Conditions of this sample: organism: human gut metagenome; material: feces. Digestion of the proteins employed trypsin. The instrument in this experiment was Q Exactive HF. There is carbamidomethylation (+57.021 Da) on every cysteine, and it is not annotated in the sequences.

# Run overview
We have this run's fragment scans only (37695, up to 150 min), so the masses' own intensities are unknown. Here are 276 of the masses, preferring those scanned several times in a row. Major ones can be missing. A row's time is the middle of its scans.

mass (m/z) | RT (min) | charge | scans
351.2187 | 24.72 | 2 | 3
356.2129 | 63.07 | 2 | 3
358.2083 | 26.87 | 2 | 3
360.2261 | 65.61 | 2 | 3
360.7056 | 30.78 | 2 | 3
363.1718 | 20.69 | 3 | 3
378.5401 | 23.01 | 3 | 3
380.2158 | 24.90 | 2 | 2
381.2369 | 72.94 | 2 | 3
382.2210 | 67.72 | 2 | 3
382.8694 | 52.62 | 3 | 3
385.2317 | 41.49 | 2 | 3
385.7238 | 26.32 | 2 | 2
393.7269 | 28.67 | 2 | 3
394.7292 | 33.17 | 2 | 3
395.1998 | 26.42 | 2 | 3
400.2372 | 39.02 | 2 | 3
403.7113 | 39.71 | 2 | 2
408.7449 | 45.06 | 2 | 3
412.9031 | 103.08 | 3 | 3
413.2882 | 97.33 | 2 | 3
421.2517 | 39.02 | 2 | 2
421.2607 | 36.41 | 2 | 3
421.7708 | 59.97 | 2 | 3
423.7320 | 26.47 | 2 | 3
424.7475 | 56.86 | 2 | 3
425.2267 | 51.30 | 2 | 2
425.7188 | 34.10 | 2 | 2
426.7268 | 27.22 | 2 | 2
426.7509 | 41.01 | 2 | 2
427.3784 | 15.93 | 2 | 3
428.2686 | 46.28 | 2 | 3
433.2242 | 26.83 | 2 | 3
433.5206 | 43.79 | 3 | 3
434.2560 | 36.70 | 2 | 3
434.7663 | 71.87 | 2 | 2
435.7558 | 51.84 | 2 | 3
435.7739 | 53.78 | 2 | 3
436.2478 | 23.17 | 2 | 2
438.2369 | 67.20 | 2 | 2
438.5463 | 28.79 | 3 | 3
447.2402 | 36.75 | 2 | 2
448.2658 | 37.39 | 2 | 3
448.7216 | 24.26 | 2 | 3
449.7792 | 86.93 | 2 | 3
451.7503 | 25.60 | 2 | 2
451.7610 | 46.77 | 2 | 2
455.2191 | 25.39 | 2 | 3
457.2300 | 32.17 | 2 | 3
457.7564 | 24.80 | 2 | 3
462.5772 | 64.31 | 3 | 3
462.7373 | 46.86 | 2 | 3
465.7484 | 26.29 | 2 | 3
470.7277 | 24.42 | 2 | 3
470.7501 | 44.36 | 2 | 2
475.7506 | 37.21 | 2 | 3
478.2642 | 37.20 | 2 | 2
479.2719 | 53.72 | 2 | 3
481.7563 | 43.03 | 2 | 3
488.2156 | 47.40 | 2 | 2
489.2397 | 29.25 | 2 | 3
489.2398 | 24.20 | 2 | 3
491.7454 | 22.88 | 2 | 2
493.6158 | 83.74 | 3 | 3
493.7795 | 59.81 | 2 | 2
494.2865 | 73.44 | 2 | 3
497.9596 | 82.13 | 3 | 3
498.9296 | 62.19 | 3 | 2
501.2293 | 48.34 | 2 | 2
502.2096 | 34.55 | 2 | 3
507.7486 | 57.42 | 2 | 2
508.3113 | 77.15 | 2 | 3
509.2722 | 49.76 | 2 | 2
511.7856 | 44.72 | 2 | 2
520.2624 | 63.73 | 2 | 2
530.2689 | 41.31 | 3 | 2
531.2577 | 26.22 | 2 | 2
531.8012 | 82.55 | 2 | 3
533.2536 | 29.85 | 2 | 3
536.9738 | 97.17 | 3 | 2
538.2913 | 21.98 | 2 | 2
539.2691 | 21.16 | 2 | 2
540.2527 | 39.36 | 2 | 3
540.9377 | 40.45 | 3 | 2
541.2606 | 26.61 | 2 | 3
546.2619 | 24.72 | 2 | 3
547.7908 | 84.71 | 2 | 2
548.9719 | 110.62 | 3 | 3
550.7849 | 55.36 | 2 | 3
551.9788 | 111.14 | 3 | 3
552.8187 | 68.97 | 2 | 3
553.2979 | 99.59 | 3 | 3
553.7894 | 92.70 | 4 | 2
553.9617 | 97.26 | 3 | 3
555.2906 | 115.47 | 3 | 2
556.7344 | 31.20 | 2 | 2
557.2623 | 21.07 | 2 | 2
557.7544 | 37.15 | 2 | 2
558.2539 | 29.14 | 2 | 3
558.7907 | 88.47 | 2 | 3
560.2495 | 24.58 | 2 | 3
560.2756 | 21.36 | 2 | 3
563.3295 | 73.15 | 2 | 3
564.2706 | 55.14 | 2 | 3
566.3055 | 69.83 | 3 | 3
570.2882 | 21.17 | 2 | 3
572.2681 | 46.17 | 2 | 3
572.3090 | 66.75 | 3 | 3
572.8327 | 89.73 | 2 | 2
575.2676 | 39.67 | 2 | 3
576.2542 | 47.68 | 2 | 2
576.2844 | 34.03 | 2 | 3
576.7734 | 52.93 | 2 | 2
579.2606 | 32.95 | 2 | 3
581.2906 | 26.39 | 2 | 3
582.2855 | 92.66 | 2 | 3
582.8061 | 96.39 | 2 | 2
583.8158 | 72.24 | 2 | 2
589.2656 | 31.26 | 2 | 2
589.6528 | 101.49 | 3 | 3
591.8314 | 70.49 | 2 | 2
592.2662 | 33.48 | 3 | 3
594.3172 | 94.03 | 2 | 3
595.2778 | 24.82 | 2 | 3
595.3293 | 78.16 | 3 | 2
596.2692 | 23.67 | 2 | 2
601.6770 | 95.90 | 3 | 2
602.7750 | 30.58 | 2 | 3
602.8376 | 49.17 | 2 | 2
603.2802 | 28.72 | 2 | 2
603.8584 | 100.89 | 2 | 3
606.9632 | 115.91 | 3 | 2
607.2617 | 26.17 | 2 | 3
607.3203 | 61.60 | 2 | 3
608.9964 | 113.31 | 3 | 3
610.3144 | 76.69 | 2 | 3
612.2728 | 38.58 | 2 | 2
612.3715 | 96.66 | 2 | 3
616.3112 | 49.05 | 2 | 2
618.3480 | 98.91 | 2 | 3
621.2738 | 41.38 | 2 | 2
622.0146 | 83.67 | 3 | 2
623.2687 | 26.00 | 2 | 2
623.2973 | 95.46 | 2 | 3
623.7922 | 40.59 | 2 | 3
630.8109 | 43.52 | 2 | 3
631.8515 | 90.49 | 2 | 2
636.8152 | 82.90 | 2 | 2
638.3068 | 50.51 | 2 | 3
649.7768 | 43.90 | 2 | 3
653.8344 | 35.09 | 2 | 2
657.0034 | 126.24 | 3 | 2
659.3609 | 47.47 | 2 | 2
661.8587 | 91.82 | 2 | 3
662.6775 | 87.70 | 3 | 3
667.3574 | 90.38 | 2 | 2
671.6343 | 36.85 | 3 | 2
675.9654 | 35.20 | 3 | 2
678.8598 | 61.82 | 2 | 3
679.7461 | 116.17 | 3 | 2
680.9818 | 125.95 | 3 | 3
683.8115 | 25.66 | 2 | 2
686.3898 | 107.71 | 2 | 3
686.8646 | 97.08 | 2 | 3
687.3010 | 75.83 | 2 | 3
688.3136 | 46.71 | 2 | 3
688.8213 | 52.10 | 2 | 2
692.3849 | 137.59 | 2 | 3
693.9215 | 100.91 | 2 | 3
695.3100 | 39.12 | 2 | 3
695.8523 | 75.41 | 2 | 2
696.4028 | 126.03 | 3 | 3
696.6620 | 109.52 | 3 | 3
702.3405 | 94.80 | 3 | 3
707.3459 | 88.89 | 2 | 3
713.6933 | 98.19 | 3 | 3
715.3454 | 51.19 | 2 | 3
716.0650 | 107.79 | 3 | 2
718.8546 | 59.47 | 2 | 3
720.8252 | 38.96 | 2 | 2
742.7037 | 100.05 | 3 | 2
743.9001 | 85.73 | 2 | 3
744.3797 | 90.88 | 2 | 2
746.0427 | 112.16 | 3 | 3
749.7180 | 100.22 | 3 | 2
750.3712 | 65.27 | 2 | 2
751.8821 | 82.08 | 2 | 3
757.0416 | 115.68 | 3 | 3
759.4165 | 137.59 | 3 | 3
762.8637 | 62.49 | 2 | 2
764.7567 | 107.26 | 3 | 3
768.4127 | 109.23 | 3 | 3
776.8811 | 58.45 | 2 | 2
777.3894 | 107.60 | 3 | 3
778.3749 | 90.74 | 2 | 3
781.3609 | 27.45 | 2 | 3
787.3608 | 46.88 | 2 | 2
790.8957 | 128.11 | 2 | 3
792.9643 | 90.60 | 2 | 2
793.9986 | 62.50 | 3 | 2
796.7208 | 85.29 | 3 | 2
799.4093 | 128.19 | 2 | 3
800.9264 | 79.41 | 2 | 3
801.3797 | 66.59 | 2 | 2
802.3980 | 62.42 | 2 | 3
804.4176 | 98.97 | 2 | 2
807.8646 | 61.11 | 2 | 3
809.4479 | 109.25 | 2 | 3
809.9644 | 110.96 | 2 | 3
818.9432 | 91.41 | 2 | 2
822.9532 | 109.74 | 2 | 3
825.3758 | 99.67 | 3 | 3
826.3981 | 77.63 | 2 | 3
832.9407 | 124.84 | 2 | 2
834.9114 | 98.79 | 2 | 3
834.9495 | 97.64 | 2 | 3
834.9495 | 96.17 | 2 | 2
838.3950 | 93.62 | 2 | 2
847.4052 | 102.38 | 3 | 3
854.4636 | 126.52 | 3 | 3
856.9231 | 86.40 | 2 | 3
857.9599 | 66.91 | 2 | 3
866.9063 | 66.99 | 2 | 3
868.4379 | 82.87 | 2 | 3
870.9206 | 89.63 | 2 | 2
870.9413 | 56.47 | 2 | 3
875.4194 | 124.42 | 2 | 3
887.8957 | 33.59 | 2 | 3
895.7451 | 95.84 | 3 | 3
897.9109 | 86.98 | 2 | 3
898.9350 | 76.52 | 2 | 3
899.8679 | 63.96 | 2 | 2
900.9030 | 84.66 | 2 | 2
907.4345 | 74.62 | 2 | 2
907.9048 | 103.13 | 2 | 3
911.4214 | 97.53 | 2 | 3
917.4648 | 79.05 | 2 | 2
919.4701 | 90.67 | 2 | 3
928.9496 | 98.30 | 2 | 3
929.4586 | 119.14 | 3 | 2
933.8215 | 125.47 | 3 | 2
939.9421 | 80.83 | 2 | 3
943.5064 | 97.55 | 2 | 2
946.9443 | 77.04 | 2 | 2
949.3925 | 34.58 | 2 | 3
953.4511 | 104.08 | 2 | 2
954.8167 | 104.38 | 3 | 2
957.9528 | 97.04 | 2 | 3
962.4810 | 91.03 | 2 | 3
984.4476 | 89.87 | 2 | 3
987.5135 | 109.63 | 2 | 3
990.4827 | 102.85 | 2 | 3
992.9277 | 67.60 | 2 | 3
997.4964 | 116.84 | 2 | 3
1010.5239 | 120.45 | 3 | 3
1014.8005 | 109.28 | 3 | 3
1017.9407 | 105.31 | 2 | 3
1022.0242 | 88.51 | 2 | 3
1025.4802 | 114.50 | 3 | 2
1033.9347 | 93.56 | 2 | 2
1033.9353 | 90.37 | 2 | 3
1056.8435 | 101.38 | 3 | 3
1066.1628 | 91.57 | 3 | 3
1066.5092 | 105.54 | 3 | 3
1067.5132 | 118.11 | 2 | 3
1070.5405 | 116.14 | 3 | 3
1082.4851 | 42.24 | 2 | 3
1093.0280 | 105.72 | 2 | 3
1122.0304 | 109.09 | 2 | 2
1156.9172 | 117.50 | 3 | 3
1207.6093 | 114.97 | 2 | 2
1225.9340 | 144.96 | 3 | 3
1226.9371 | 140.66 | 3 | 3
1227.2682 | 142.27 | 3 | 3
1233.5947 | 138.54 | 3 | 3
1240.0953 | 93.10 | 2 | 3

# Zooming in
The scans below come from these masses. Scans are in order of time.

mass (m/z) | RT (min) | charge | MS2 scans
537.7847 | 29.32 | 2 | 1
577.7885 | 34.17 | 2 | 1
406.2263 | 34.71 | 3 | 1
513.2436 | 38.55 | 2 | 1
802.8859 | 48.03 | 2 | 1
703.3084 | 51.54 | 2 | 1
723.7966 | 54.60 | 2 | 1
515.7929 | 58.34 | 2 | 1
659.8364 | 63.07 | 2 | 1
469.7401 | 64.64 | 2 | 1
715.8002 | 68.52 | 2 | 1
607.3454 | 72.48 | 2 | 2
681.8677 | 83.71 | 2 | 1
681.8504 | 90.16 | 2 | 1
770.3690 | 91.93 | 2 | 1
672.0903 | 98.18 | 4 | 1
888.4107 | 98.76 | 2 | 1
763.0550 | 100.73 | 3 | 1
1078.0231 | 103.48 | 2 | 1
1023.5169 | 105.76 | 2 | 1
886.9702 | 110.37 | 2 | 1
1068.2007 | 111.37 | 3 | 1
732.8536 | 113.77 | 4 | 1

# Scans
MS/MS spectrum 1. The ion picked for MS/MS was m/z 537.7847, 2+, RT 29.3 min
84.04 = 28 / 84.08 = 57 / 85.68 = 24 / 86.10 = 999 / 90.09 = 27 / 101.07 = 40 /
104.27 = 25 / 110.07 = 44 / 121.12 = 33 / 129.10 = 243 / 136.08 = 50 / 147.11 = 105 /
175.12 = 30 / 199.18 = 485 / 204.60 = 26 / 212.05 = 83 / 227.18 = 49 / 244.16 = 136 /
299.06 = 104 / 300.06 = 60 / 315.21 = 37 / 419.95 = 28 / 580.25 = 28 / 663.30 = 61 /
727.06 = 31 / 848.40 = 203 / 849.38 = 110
Top candidate: LIGQSCTAPK - fair
Peak annotations: 84.04 = Q-NH3 immonium, 84.08 = K-NH3 immonium, 86.10 = L/I immonium, 101.07 = Q immonium, 129.10 = y1-H2O+, 147.11 = y1+, 199.18 = a2+, 227.18 = b2+, 244.16 = y2+, 315.21 = y3+, 663.30 = y6+, 848.40 = y8+

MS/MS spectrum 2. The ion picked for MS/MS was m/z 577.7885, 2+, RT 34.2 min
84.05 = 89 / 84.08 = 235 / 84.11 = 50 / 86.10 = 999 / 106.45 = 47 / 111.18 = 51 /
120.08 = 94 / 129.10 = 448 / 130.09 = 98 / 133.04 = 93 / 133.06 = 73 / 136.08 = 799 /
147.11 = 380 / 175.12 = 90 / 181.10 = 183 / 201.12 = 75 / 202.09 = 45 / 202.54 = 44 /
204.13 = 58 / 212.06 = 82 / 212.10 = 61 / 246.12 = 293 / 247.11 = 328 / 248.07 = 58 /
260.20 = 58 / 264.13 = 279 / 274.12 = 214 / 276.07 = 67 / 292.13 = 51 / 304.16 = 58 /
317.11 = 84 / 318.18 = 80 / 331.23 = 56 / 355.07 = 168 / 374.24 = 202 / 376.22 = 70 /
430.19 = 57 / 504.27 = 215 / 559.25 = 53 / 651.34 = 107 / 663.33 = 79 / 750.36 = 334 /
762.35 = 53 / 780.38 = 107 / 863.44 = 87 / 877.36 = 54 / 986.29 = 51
Top candidate: not identified

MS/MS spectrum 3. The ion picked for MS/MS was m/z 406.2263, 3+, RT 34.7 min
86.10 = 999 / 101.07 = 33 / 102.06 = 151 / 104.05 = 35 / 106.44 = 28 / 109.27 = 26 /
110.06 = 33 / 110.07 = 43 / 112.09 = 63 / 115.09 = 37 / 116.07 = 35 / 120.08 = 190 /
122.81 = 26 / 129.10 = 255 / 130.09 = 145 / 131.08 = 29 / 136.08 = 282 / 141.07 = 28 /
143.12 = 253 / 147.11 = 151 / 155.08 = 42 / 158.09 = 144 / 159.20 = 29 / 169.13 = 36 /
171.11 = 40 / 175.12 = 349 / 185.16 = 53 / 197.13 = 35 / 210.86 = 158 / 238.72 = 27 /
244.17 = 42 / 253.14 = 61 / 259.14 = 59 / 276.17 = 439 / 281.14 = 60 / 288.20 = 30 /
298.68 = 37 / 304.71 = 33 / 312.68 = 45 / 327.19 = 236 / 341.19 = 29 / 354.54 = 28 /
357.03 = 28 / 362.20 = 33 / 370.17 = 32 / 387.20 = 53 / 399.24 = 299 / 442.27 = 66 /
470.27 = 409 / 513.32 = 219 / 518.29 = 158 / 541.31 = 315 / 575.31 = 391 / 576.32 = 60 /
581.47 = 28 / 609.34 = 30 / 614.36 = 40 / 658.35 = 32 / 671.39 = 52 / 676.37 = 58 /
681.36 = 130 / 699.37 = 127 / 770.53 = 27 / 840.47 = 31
Top candidate: RIEAATGIETR - firm
Peak annotations: 86.10 = L/I immonium, 102.06 = E immonium, 112.09 = R-NH3 immonium, 143.12 = int. GI-CO, 158.09 = y1-NH3+, 171.11 = int. GI, 175.12 = y1+, 259.14 = y2-NH3+, 276.17 = y2+, 312.68 = b6-H2O++, 341.19 = b7-H2O++, 387.20 = y3-H2O+, 399.24 = b3+, 442.27 = a4+, 470.27 = b4+, 513.32 = a5+, 518.29 = y4+, 541.31 = b5+, 575.31 = y5+, 658.35 = y6-H2O+, 671.39 = a7+, 676.37 = y6+, 681.36 = b7-H2O+, 699.37 = b7+

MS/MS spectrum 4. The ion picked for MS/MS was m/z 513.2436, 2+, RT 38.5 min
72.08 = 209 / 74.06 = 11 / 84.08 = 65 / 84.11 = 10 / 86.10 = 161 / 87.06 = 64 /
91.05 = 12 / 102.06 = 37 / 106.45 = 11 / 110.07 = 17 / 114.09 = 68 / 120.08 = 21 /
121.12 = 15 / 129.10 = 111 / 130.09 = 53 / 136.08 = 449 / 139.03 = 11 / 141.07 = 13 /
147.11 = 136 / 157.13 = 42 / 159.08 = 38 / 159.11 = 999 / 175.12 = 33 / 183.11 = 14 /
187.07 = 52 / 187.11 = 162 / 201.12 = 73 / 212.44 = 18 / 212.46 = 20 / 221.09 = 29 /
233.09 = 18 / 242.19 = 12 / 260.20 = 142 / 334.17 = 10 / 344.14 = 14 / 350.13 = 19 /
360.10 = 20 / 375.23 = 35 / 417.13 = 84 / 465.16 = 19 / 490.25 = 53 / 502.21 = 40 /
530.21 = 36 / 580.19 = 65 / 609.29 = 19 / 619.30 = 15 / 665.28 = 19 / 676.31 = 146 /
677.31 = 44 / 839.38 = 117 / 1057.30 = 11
Top candidate: SVYGEDDIK - firm
Peak annotations: 72.08 = V immonium, 84.08 = K-NH3 immonium, 86.10 = L/I immonium, 102.06 = E immonium, 129.10 = y1-H2O+, 130.09 = y1-NH3+, 136.08 = Y immonium, 147.11 = y1+, 159.08 = int. GE-CO, 159.11 = a2+, 187.07 = int. GE, 187.11 = b2+, 221.09 = int. YG, 242.19 = y2-H2O+, 260.20 = y2+, 344.14 = int. DDI, 350.13 = int. YGE, 360.10 = int. EDD, 375.23 = y3+, 417.13 = int. GEDD, 465.16 = int. YGED, 490.25 = y4+, 619.30 = y5+, 676.31 = y6+, 839.38 = y7+

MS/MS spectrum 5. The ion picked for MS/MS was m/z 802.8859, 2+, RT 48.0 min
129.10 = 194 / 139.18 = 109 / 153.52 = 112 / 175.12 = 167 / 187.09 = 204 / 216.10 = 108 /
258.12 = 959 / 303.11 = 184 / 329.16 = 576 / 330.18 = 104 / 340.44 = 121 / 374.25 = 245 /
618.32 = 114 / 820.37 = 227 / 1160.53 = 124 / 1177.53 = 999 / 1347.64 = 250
Top candidate: AWAVGSNVSDEDKAR - firm
Peak annotations: 175.12 = y1+, 258.12 = b2+, 329.16 = b3+, 374.25 = y3+, 618.32 = y5+, 820.37 = y7+, 1177.53 = y11+, 1347.64 = y13+

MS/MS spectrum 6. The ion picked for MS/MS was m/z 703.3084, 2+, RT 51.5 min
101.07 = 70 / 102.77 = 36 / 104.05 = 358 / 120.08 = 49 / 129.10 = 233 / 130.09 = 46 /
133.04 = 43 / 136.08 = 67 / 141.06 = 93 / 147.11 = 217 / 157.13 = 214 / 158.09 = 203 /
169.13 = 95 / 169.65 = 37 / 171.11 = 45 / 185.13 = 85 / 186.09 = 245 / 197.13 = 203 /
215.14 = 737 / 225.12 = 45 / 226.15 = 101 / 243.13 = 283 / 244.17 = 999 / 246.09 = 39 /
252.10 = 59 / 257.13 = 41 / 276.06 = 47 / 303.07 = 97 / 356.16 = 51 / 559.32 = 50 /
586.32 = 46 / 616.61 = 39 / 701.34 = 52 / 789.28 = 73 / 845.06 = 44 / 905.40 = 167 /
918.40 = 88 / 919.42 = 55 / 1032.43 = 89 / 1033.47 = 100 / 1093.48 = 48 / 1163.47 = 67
Top candidate: ELMNGCDNLDPK - firm
Peak annotations: 104.05 = M immonium, 129.10 = y1-H2O+, 130.09 = y1-NH3+, 133.04 = C(cam) immonium, 147.11 = y1+, 215.14 = a2+, 225.12 = b2-H2O+, 226.15 = y2-H2O+, 243.13 = b2+, 244.17 = y2+, 246.09 = int. MN, 276.06 = int. CD, 356.16 = b3-H2O+, 586.32 = y5+, 701.34 = y6+, 918.40 = y8+, 1032.43 = y9+, 1163.47 = y10+

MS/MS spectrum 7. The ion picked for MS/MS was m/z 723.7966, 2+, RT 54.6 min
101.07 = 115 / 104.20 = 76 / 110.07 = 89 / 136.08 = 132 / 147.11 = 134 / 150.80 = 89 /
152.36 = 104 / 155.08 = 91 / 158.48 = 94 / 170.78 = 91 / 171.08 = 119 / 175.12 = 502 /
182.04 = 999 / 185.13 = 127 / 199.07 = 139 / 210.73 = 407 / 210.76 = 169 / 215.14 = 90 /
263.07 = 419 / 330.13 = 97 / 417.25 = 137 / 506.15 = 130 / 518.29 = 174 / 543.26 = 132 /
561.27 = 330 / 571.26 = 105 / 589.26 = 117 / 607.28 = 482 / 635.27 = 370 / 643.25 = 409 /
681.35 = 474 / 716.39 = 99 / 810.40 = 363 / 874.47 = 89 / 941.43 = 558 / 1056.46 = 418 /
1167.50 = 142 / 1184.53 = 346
Top candidate: DM[Oxidation]QDM[Oxidation]EFTIER - firm
Peak annotations: 101.07 = Q immonium, 175.12 = y1+, 199.07 = b2-CH4SO+, 263.07 = b2+, 417.25 = y3+, 506.15 = b4+, 518.29 = y4+, 941.43 = y7+, 1056.46 = y8+, 1167.50 = y9-NH3+, 1184.53 = y9+

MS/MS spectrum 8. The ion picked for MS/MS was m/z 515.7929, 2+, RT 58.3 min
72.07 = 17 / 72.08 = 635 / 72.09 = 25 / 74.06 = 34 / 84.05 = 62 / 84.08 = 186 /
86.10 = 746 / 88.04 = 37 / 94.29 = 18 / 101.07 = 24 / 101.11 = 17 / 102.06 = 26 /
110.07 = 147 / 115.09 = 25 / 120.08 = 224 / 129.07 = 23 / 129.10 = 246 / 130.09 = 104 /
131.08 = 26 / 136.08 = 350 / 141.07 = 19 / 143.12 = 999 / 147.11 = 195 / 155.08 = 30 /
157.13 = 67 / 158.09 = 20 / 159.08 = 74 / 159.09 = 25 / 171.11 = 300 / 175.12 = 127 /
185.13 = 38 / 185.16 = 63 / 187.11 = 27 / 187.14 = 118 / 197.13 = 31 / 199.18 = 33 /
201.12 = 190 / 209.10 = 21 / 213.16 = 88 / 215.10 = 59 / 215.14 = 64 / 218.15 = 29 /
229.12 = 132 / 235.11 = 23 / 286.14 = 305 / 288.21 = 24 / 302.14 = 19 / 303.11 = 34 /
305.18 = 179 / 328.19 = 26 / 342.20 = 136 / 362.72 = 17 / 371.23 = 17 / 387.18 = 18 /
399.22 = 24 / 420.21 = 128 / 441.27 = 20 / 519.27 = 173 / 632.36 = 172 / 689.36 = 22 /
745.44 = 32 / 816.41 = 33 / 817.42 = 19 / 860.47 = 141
Top candidate: AVDLIVDSAK - firm
Peak annotations: 72.08 = V immonium, 84.08 = K-NH3 immonium, 86.10 = L/I immonium, 88.04 = D immonium, 101.11 = K immonium, 129.10 = y1-H2O+, 130.09 = y1-NH3+, 131.08 = int. SA-CO, 141.07 = int. SA-H2O, 143.12 = a2+, 147.11 = y1+, 159.08 = int. SA, 171.11 = b2+, 185.16 = int. IV-CO, 187.11 = int. VD-CO, 201.12 = y2-NH3+, 213.16 = int. IV, 215.10 = int. VD, 218.15 = y2+, 229.12 = int. DL, 286.14 = b3+, 302.14 = int. VDS, 305.18 = y3+, 328.19 = int. VDL, 342.20 = int. DLI, 371.23 = a4+, 399.22 = b4+, 420.21 = y4+, 441.27 = int. VDLI, 519.27 = y5+, 632.36 = y6+, 745.44 = y7+, 860.47 = y8+

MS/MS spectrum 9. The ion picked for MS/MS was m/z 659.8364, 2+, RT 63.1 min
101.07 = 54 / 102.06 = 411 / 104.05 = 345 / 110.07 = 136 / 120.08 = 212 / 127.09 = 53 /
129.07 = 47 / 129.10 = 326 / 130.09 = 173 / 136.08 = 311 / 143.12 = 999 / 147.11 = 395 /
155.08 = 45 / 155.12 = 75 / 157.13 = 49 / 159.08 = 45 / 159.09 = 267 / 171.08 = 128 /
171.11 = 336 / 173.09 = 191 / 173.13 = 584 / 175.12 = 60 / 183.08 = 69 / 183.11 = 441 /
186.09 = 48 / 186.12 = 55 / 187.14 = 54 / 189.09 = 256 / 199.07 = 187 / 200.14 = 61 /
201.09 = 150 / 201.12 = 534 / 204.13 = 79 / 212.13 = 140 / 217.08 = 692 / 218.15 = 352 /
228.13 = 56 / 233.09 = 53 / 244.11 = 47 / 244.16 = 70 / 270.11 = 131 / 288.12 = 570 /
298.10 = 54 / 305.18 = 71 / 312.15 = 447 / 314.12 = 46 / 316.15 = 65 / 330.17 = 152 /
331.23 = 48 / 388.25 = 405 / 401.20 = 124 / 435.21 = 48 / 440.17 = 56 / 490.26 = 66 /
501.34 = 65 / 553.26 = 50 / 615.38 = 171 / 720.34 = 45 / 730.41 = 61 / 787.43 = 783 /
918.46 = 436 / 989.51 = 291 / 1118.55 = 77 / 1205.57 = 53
Top candidate: LSEAMGDNLGIAK - firm
Peak annotations: 102.06 = E immonium, 104.05 = M immonium, 129.10 = y1-H2O+, 130.09 = y1-NH3+, 143.12 = int. LG-CO, 147.11 = y1+, 171.11 = int. LG, 173.09 = int. EA-CO, 173.13 = a2+, 183.08 = int. EA-H2O, 183.11 = b2-H2O+, 189.09 = int. SE-CO, 199.07 = int. SE-H2O, 200.14 = y2-H2O+, 201.09 = int. EA, 201.12 = b2+, 217.08 = int. SE, 218.15 = y2+, 228.13 = int. NL, 270.11 = int. SEA-H2O, 288.12 = int. SEA, 312.15 = b3-H2O+, 330.17 = b3+, 331.23 = y3+, 388.25 = y4+, 401.20 = b4+, 501.34 = y5+, 615.38 = y6+, 730.41 = y7+, 787.43 = y8+, 918.46 = y9+, 989.51 = y10+, 1118.55 = y11+, 1205.57 = y12+

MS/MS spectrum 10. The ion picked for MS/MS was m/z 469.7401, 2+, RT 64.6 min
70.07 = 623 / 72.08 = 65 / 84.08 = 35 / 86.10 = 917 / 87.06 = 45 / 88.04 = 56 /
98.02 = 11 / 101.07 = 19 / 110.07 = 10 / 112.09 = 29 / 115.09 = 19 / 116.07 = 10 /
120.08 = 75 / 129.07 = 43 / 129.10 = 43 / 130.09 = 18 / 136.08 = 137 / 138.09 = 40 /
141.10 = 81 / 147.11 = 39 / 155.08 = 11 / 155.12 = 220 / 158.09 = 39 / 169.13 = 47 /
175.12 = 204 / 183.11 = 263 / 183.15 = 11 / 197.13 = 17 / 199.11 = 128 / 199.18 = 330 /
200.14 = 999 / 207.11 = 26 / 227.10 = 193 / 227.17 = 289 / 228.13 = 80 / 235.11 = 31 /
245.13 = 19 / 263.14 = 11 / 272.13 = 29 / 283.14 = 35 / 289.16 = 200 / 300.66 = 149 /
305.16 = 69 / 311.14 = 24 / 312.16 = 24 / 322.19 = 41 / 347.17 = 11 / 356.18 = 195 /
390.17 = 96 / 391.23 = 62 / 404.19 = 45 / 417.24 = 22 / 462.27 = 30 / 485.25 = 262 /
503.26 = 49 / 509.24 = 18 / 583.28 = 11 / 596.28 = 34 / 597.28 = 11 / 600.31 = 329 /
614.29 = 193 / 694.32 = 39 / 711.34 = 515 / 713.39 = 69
Top candidate: NLPEYFR - good
Peak annotations: 70.07 = P immonium, 86.10 = L/I immonium, 87.06 = a1+, 112.09 = R-NH3 immonium, 120.08 = F immonium, 136.08 = Y immonium, 158.09 = y1-NH3+, 175.12 = y1+, 199.11 = int. PE-CO, 200.14 = a2+, 227.10 = int. PE, 228.13 = b2+, 283.14 = int. YF-CO, 305.16 = y2-NH3+, 311.14 = int. YF, 322.19 = y2+, 347.17 = y5-H2O++, 356.18 = y5++, 390.17 = int. PEY, 485.25 = y3+, 596.28 = y4-H2O+, 614.29 = y4+, 694.32 = y5-NH3+, 711.34 = y5+

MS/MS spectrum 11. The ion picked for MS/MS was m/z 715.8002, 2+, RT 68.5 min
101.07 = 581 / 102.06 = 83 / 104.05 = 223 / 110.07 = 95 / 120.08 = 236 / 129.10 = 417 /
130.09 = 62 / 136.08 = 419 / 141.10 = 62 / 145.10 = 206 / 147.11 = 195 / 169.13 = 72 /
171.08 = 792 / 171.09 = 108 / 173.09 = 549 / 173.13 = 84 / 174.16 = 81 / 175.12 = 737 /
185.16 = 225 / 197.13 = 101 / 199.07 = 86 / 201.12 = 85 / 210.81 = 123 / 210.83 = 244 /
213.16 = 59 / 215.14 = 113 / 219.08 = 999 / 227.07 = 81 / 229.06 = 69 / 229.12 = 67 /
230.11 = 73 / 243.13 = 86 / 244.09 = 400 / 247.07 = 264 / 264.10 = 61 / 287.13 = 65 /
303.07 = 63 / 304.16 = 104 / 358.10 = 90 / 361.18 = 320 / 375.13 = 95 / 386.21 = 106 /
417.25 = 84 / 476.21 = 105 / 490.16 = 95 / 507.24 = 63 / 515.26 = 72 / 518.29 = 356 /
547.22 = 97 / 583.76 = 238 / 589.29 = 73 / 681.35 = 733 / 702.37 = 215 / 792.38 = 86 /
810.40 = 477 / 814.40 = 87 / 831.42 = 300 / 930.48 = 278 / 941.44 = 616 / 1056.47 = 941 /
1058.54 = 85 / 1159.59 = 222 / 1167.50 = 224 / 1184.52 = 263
Compared with scan 7, the neutral mass is about 15.99 Da lighter. Shared peaks include scan 7's y1+, y3+, y4+, y7+, y8+ and y9+. Moved by the same mass: that scan's b2+ to 247.07, b4+ to 490.16.
Top candidate: DMQDM[Oxidation]EFTIER - firm
Peak annotations: 101.07 = Q immonium, 102.06 = E immonium, 104.05 = M immonium, 120.08 = F immonium, 175.12 = y1+, 219.08 = a2+, 229.06 = b2-H2O+, 247.07 = b2+, 287.13 = y2-NH3+, 304.16 = y2+, 358.10 = b3-NH3+, 375.13 = b3+, 417.25 = y3+, 490.16 = b4+, 518.29 = y4+, 583.76 = y9-H2O++, 941.44 = y7+, 1056.47 = y8+, 1167.50 = y9-NH3+, 1184.52 = y9+

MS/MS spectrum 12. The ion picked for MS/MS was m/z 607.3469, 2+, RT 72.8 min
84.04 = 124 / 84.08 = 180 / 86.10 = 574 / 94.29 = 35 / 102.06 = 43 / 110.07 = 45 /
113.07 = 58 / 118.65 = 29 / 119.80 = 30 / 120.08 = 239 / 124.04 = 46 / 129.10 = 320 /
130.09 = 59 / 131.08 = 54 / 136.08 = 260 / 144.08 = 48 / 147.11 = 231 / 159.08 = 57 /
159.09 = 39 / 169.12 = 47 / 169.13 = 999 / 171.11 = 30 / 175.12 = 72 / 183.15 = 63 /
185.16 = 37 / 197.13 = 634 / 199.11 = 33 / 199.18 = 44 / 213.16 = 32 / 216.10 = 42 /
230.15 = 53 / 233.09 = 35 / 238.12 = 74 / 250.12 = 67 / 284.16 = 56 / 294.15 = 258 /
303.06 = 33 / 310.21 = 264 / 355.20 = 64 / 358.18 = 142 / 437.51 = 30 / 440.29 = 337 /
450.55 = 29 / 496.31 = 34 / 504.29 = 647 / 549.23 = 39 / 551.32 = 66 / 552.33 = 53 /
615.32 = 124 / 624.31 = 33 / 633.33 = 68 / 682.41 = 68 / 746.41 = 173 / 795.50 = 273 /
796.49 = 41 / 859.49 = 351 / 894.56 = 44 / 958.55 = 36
Top candidate: ASPVLLEPIM[Oxidation]K - firm
Peak annotations: 84.04 = E-H2O immonium, 84.08 = K-NH3 immonium, 86.10 = L/I immonium, 102.06 = E immonium, 129.10 = y1-H2O+, 130.09 = y1-NH3+, 131.08 = a2+, 147.11 = y1+, 159.08 = b2+, 230.15 = y2-CH4SO+, 238.12 = b3-H2O+, 284.16 = int. SPV, 294.15 = y2+, 310.21 = int. PVL, 355.20 = b4+, 358.18 = int. PIM[Oxidation], 440.29 = y4-CH4SO+, 504.29 = y4+, 615.32 = y5-H2O+, 633.33 = y5+, 682.41 = y6-CH4SO+, 746.41 = y6+, 859.49 = y7+, 894.56 = y8-CH4SO+, 958.55 = y8+

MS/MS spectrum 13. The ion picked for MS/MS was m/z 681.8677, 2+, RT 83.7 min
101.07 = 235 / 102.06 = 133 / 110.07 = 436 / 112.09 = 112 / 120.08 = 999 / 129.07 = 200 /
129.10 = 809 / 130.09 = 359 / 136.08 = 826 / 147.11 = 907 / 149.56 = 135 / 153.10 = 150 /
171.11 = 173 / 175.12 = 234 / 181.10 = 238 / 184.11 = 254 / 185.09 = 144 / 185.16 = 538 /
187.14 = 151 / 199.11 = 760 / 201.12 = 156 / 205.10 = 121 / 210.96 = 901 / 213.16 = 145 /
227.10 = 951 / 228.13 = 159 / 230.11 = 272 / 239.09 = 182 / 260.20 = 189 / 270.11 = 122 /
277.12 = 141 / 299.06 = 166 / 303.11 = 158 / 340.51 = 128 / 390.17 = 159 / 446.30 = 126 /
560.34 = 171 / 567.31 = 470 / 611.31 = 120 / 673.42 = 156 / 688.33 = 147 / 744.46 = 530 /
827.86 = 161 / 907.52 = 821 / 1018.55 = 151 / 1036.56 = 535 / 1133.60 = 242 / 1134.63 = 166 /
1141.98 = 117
Top candidate: GATPEYALNSVLK - firm
Peak annotations: 101.07 = a2+, 102.06 = E immonium, 129.07 = b2+, 129.10 = y1-H2O+, 130.09 = y1-NH3+, 136.08 = Y immonium, 147.11 = y1+, 230.11 = b3+, 260.20 = y2+, 390.17 = int. PEY, 446.30 = y4+, 560.34 = y5+, 567.31 = y10++, 673.42 = y6+, 688.33 = int. PEYALN, 744.46 = y7+, 907.52 = y8+, 1018.55 = y9-H2O+, 1036.56 = y9+, 1133.60 = y10+

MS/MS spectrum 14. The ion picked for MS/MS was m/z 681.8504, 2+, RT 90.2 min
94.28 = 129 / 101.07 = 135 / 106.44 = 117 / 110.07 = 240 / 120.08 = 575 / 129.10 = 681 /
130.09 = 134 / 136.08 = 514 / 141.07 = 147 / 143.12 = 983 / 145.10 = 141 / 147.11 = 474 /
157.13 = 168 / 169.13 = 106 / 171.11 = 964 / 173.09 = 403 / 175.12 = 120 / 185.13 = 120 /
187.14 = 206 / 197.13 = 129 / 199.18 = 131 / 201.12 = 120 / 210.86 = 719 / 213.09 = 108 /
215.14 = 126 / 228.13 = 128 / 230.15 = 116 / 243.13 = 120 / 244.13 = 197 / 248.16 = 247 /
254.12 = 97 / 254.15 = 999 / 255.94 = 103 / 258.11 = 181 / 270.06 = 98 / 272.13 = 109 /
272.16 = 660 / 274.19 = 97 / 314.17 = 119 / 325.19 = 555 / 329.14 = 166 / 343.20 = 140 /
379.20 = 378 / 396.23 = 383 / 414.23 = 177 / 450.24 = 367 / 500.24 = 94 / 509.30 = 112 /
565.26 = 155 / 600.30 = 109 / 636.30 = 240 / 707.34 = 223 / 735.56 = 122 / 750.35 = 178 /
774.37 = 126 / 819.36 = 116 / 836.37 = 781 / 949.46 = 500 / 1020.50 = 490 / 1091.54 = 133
Top candidate: GLTAAIEAADAMTK - firm
Peak annotations: 129.10 = y1-H2O+, 130.09 = y1-NH3+, 143.12 = a2+, 145.10 = int. TA-CO, 147.11 = y1+, 157.13 = int. AI-CO, 171.11 = b2+, 173.09 = int. TA, 185.13 = int. AI, 187.14 = int. LT-CO, 197.13 = int. LT-H2O, 215.14 = int. LT, 230.15 = y2-H2O+, 243.13 = int. IE, 244.13 = int. TAA, 248.16 = y2+, 254.15 = b3-H2O+, 258.11 = int. AAD, 272.13 = int. EAA, 272.16 = b3+, 314.17 = int. AIE, 325.19 = b4-H2O+, 329.14 = int. AADA, 343.20 = b4+, 379.20 = y3+, 396.23 = b5-H2O+, 414.23 = b5+, 450.24 = y4+, 509.30 = b6-H2O+, 565.26 = y5+, 636.30 = y6+, 707.34 = y7+, 819.36 = y8-NH3+, 836.37 = y8+, 949.46 = y9+, 1020.50 = y10+, 1091.54 = y11+

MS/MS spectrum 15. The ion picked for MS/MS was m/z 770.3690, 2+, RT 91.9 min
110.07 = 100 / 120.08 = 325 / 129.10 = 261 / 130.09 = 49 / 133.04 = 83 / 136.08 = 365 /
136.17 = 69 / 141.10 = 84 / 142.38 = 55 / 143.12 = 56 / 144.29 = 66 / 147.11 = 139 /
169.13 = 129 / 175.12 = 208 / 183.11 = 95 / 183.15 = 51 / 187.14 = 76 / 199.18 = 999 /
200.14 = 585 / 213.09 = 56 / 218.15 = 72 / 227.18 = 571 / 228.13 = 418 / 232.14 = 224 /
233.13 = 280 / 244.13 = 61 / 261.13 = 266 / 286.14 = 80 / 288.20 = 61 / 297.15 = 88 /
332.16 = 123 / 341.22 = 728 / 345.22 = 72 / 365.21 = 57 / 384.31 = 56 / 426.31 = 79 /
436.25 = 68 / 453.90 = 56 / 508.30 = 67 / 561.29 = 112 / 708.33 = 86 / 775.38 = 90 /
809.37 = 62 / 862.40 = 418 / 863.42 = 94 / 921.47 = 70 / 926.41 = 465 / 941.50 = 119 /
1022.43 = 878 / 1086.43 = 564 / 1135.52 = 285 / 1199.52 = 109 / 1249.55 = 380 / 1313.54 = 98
Top candidate: IINICSMM[Oxidation]SELGR - good or IINICSM[Oxidation]MSELGR - speculative
Localization is not certain.
Peak annotations under the best match: 133.04 = C(cam) immonium, 175.12 = y1+, 199.18 = a2+, 227.18 = b2+, 232.14 = y2+, 341.22 = b3+, 345.22 = y3+, 561.29 = y5+, 708.33 = y6+, 862.40 = y8-CH4SO+, 926.41 = y8+, 1022.43 = y9-CH4SO+, 1086.43 = y9+, 1135.52 = y10-CH4SO+, 1199.52 = y10+, 1313.54 = y11+

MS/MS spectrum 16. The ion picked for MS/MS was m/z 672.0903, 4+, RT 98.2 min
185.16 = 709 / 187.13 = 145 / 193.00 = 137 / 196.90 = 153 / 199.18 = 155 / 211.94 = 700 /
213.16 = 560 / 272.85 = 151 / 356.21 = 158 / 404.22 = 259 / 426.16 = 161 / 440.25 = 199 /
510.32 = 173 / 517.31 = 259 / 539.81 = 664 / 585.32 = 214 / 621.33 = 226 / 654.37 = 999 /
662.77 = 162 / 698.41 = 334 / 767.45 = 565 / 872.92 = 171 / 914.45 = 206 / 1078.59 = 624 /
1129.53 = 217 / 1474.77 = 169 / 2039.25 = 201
Top candidate: KLEDVIGPSMQ[Deamidated]GGEYPDVIHLATGR at M+2 - good
Peak annotations: 185.16 = int. VI-CO, 213.16 = int. VI, 404.22 = y4+, 517.31 = y5+, 539.81 = y10++, 585.32 = b5+, 621.33 = y11++, 654.37 = y6+, 698.41 = b6+, 767.45 = y7+, 872.92 = y16++, 1078.59 = y10+

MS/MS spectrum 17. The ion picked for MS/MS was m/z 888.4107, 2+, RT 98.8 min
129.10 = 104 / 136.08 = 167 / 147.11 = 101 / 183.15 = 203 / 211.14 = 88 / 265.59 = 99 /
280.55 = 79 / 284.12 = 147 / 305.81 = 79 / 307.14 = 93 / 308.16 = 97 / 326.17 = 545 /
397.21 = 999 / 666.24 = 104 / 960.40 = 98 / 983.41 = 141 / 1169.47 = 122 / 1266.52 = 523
Top candidate: DPLAIPADLGFDEDCK - firm
Peak annotations: 129.10 = y1-H2O+, 147.11 = y1+, 183.15 = int. PL-CO, 211.14 = int. PL, 284.12 = int. PAD, 307.14 = y2+, 308.16 = b3-H2O+, 326.17 = b3+, 397.21 = b4+, 666.24 = y5+, 983.41 = y8+, 1169.47 = y10+, 1266.52 = y11+

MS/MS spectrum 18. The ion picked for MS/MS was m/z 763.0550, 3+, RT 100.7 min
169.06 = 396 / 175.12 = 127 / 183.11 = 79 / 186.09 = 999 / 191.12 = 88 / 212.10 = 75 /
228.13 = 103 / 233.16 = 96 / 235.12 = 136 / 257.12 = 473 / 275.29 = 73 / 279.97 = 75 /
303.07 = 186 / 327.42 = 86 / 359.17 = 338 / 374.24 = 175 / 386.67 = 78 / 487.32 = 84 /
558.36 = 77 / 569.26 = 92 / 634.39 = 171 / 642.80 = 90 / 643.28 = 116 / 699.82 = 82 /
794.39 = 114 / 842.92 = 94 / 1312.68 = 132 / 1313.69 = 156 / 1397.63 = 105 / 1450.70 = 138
Top candidate: ANAFLSPHHYDSEAILFNIK - good
Peak annotations: 169.06 = b2-NH3+, 186.09 = b2+, 228.13 = int. NI, 235.12 = int. PH, 257.12 = b3+, 374.24 = y3+, 634.39 = y5+, 1312.68 = y11+, 1313.69 = y11+ M+1

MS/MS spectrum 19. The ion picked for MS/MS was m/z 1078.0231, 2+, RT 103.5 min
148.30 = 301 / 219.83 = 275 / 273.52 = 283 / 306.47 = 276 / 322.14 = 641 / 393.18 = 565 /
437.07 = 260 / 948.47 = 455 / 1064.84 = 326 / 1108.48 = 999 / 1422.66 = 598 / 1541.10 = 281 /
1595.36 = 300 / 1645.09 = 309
Top candidate: SAYALGGLGSGICPDEEAFIK - good
Peak annotations: 322.14 = b3+, 393.18 = b4+, 948.47 = y8+, 1108.48 = y9+, 1422.66 = y13+

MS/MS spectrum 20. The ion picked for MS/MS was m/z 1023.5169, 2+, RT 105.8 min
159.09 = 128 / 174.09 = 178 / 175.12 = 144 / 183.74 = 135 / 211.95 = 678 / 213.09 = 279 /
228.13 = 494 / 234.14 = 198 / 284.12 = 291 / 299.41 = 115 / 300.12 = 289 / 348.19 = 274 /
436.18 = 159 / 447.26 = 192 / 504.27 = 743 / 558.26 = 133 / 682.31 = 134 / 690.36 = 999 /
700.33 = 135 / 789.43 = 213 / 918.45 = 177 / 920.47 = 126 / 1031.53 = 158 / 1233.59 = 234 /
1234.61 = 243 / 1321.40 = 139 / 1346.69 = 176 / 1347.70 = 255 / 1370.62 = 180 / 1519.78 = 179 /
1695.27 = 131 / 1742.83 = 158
Top candidate: INSPDATLDSLEVWGVNSK at M+1 - firm
Peak annotations: 159.09 = W immonium, 213.09 = int. PD, 228.13 = b2+, 234.14 = y2+, 284.12 = int. PDA, 300.12 = int. SPD, 348.19 = y3+, 447.26 = y4+, 504.27 = y5+, 682.31 = b7-NH3+, 690.36 = y6+, 789.43 = y7+, 918.45 = y8+, 1233.59 = y11+, 1346.69 = y12+, 1347.70 = y12+ M+1

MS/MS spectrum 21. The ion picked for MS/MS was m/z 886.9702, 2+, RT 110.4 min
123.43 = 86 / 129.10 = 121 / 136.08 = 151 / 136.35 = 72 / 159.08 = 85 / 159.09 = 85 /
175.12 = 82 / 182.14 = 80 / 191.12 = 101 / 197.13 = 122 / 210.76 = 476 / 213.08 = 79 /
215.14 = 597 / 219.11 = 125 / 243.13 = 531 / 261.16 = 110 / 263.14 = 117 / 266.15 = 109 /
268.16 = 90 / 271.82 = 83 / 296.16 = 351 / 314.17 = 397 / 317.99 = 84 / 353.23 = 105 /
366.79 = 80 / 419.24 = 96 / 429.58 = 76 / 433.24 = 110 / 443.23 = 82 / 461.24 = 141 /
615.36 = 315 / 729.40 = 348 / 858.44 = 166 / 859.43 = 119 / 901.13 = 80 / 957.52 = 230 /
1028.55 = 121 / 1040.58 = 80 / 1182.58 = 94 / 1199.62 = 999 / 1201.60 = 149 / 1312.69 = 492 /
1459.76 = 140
Top candidate: not identified

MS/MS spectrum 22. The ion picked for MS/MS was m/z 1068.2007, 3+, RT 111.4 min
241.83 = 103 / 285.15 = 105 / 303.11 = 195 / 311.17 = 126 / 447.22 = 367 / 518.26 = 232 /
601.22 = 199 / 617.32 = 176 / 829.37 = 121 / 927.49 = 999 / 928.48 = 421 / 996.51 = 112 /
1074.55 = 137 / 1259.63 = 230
Top candidate: LLTSLEAGTGAPDICDVEVGQFPNVVAGQDK at M+2 - tentative
Peak annotations: 285.15 = int. VGQ, 311.17 = int. PNV, 447.22 = y4+, 518.26 = y5+, 601.22 = int. PDICD, 617.32 = y6+, 927.49 = y9+, 1074.55 = y10+, 1259.63 = y12+

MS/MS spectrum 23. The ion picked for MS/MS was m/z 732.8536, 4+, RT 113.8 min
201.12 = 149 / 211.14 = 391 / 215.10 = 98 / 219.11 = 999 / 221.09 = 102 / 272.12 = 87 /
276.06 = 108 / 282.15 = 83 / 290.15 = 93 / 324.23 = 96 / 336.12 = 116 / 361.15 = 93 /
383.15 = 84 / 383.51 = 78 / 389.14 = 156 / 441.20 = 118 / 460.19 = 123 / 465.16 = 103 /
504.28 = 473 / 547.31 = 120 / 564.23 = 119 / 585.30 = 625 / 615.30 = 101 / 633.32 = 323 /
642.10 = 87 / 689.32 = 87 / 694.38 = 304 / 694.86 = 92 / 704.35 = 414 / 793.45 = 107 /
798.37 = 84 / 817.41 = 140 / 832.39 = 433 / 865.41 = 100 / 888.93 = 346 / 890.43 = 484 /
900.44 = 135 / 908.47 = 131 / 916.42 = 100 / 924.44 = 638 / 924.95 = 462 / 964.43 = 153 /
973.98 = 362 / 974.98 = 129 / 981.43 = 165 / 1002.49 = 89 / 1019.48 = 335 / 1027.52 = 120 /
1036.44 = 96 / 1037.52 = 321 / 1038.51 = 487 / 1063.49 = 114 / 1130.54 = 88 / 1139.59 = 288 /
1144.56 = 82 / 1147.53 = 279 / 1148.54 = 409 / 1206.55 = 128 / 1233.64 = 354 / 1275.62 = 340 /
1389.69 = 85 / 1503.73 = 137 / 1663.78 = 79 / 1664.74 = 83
Top candidate: AFAQVDGYEVALCDIKQEWAEGGKDK at M+1 - firm
Peak annotations: 215.10 = int. VD, 219.11 = b2+, 221.09 = int. GY, 272.12 = int. VDG, 276.06 = int. CD, 290.15 = b3+, 336.12 = int. DGY, 389.14 = int. LCD, 465.16 = int. DGYE, 504.28 = y5+, 615.30 = y6-H2O+, 633.32 = y6+, 689.32 = b7+, 694.86 = y12++, 704.35 = y7+, 832.39 = y14++, 888.93 = y15++, 890.43 = y8+, 924.44 = y16++, 973.98 = y17++, 981.43 = b9+, 1019.48 = y9+, 1038.51 = y18++, 1147.53 = y10+, 1148.54 = y20++, 1275.62 = y11+, 1503.73 = y13+, 1663.78 = y14+

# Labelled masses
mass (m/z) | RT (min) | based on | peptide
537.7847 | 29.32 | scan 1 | LIGQSCTAPK (uncertain)
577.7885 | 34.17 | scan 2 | unassigned
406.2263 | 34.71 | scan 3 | RIEAATGIETR
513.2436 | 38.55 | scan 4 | SVYGEDDIK
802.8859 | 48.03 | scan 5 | AWAVGSNVSDEDKAR
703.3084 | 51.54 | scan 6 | ELMNGCDNLDPK
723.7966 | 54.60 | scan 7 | DM[Oxidation]QDM[Oxidation]EFTIER
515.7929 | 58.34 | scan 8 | AVDLIVDSAK
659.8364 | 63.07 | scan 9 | LSEAMGDNLGIAK
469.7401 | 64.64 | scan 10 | NLPEYFR
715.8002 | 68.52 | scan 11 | DMQDM[Oxidation]EFTIER
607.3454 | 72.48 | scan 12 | ASPVLLEPIM[Oxidation]K
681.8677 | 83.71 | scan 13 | GATPEYALNSVLK
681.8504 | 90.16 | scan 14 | GLTAAIEAADAMTK
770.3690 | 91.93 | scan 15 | IINICSMM[Oxidation]SELGR (site uncertain)
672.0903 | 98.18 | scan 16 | KLEDVIGPSMQ[Deamidated]GGEYPDVIHLATGR at M+2
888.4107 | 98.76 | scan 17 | DPLAIPADLGFDEDCK
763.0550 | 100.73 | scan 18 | ANAFLSPHHYDSEAILFNIK
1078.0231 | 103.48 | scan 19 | SAYALGGLGSGICPDEEAFIK
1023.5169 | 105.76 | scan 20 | INSPDATLDSLEVWGVNSK at M+1
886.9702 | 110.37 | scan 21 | unassigned
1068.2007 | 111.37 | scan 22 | LLTSLEAGTGAPDICDVEVGQFPNVVAGQDK at M+2 (uncertain)
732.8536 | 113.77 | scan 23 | AFAQVDGYEVALCDIKQEWAEGGKDK at M+1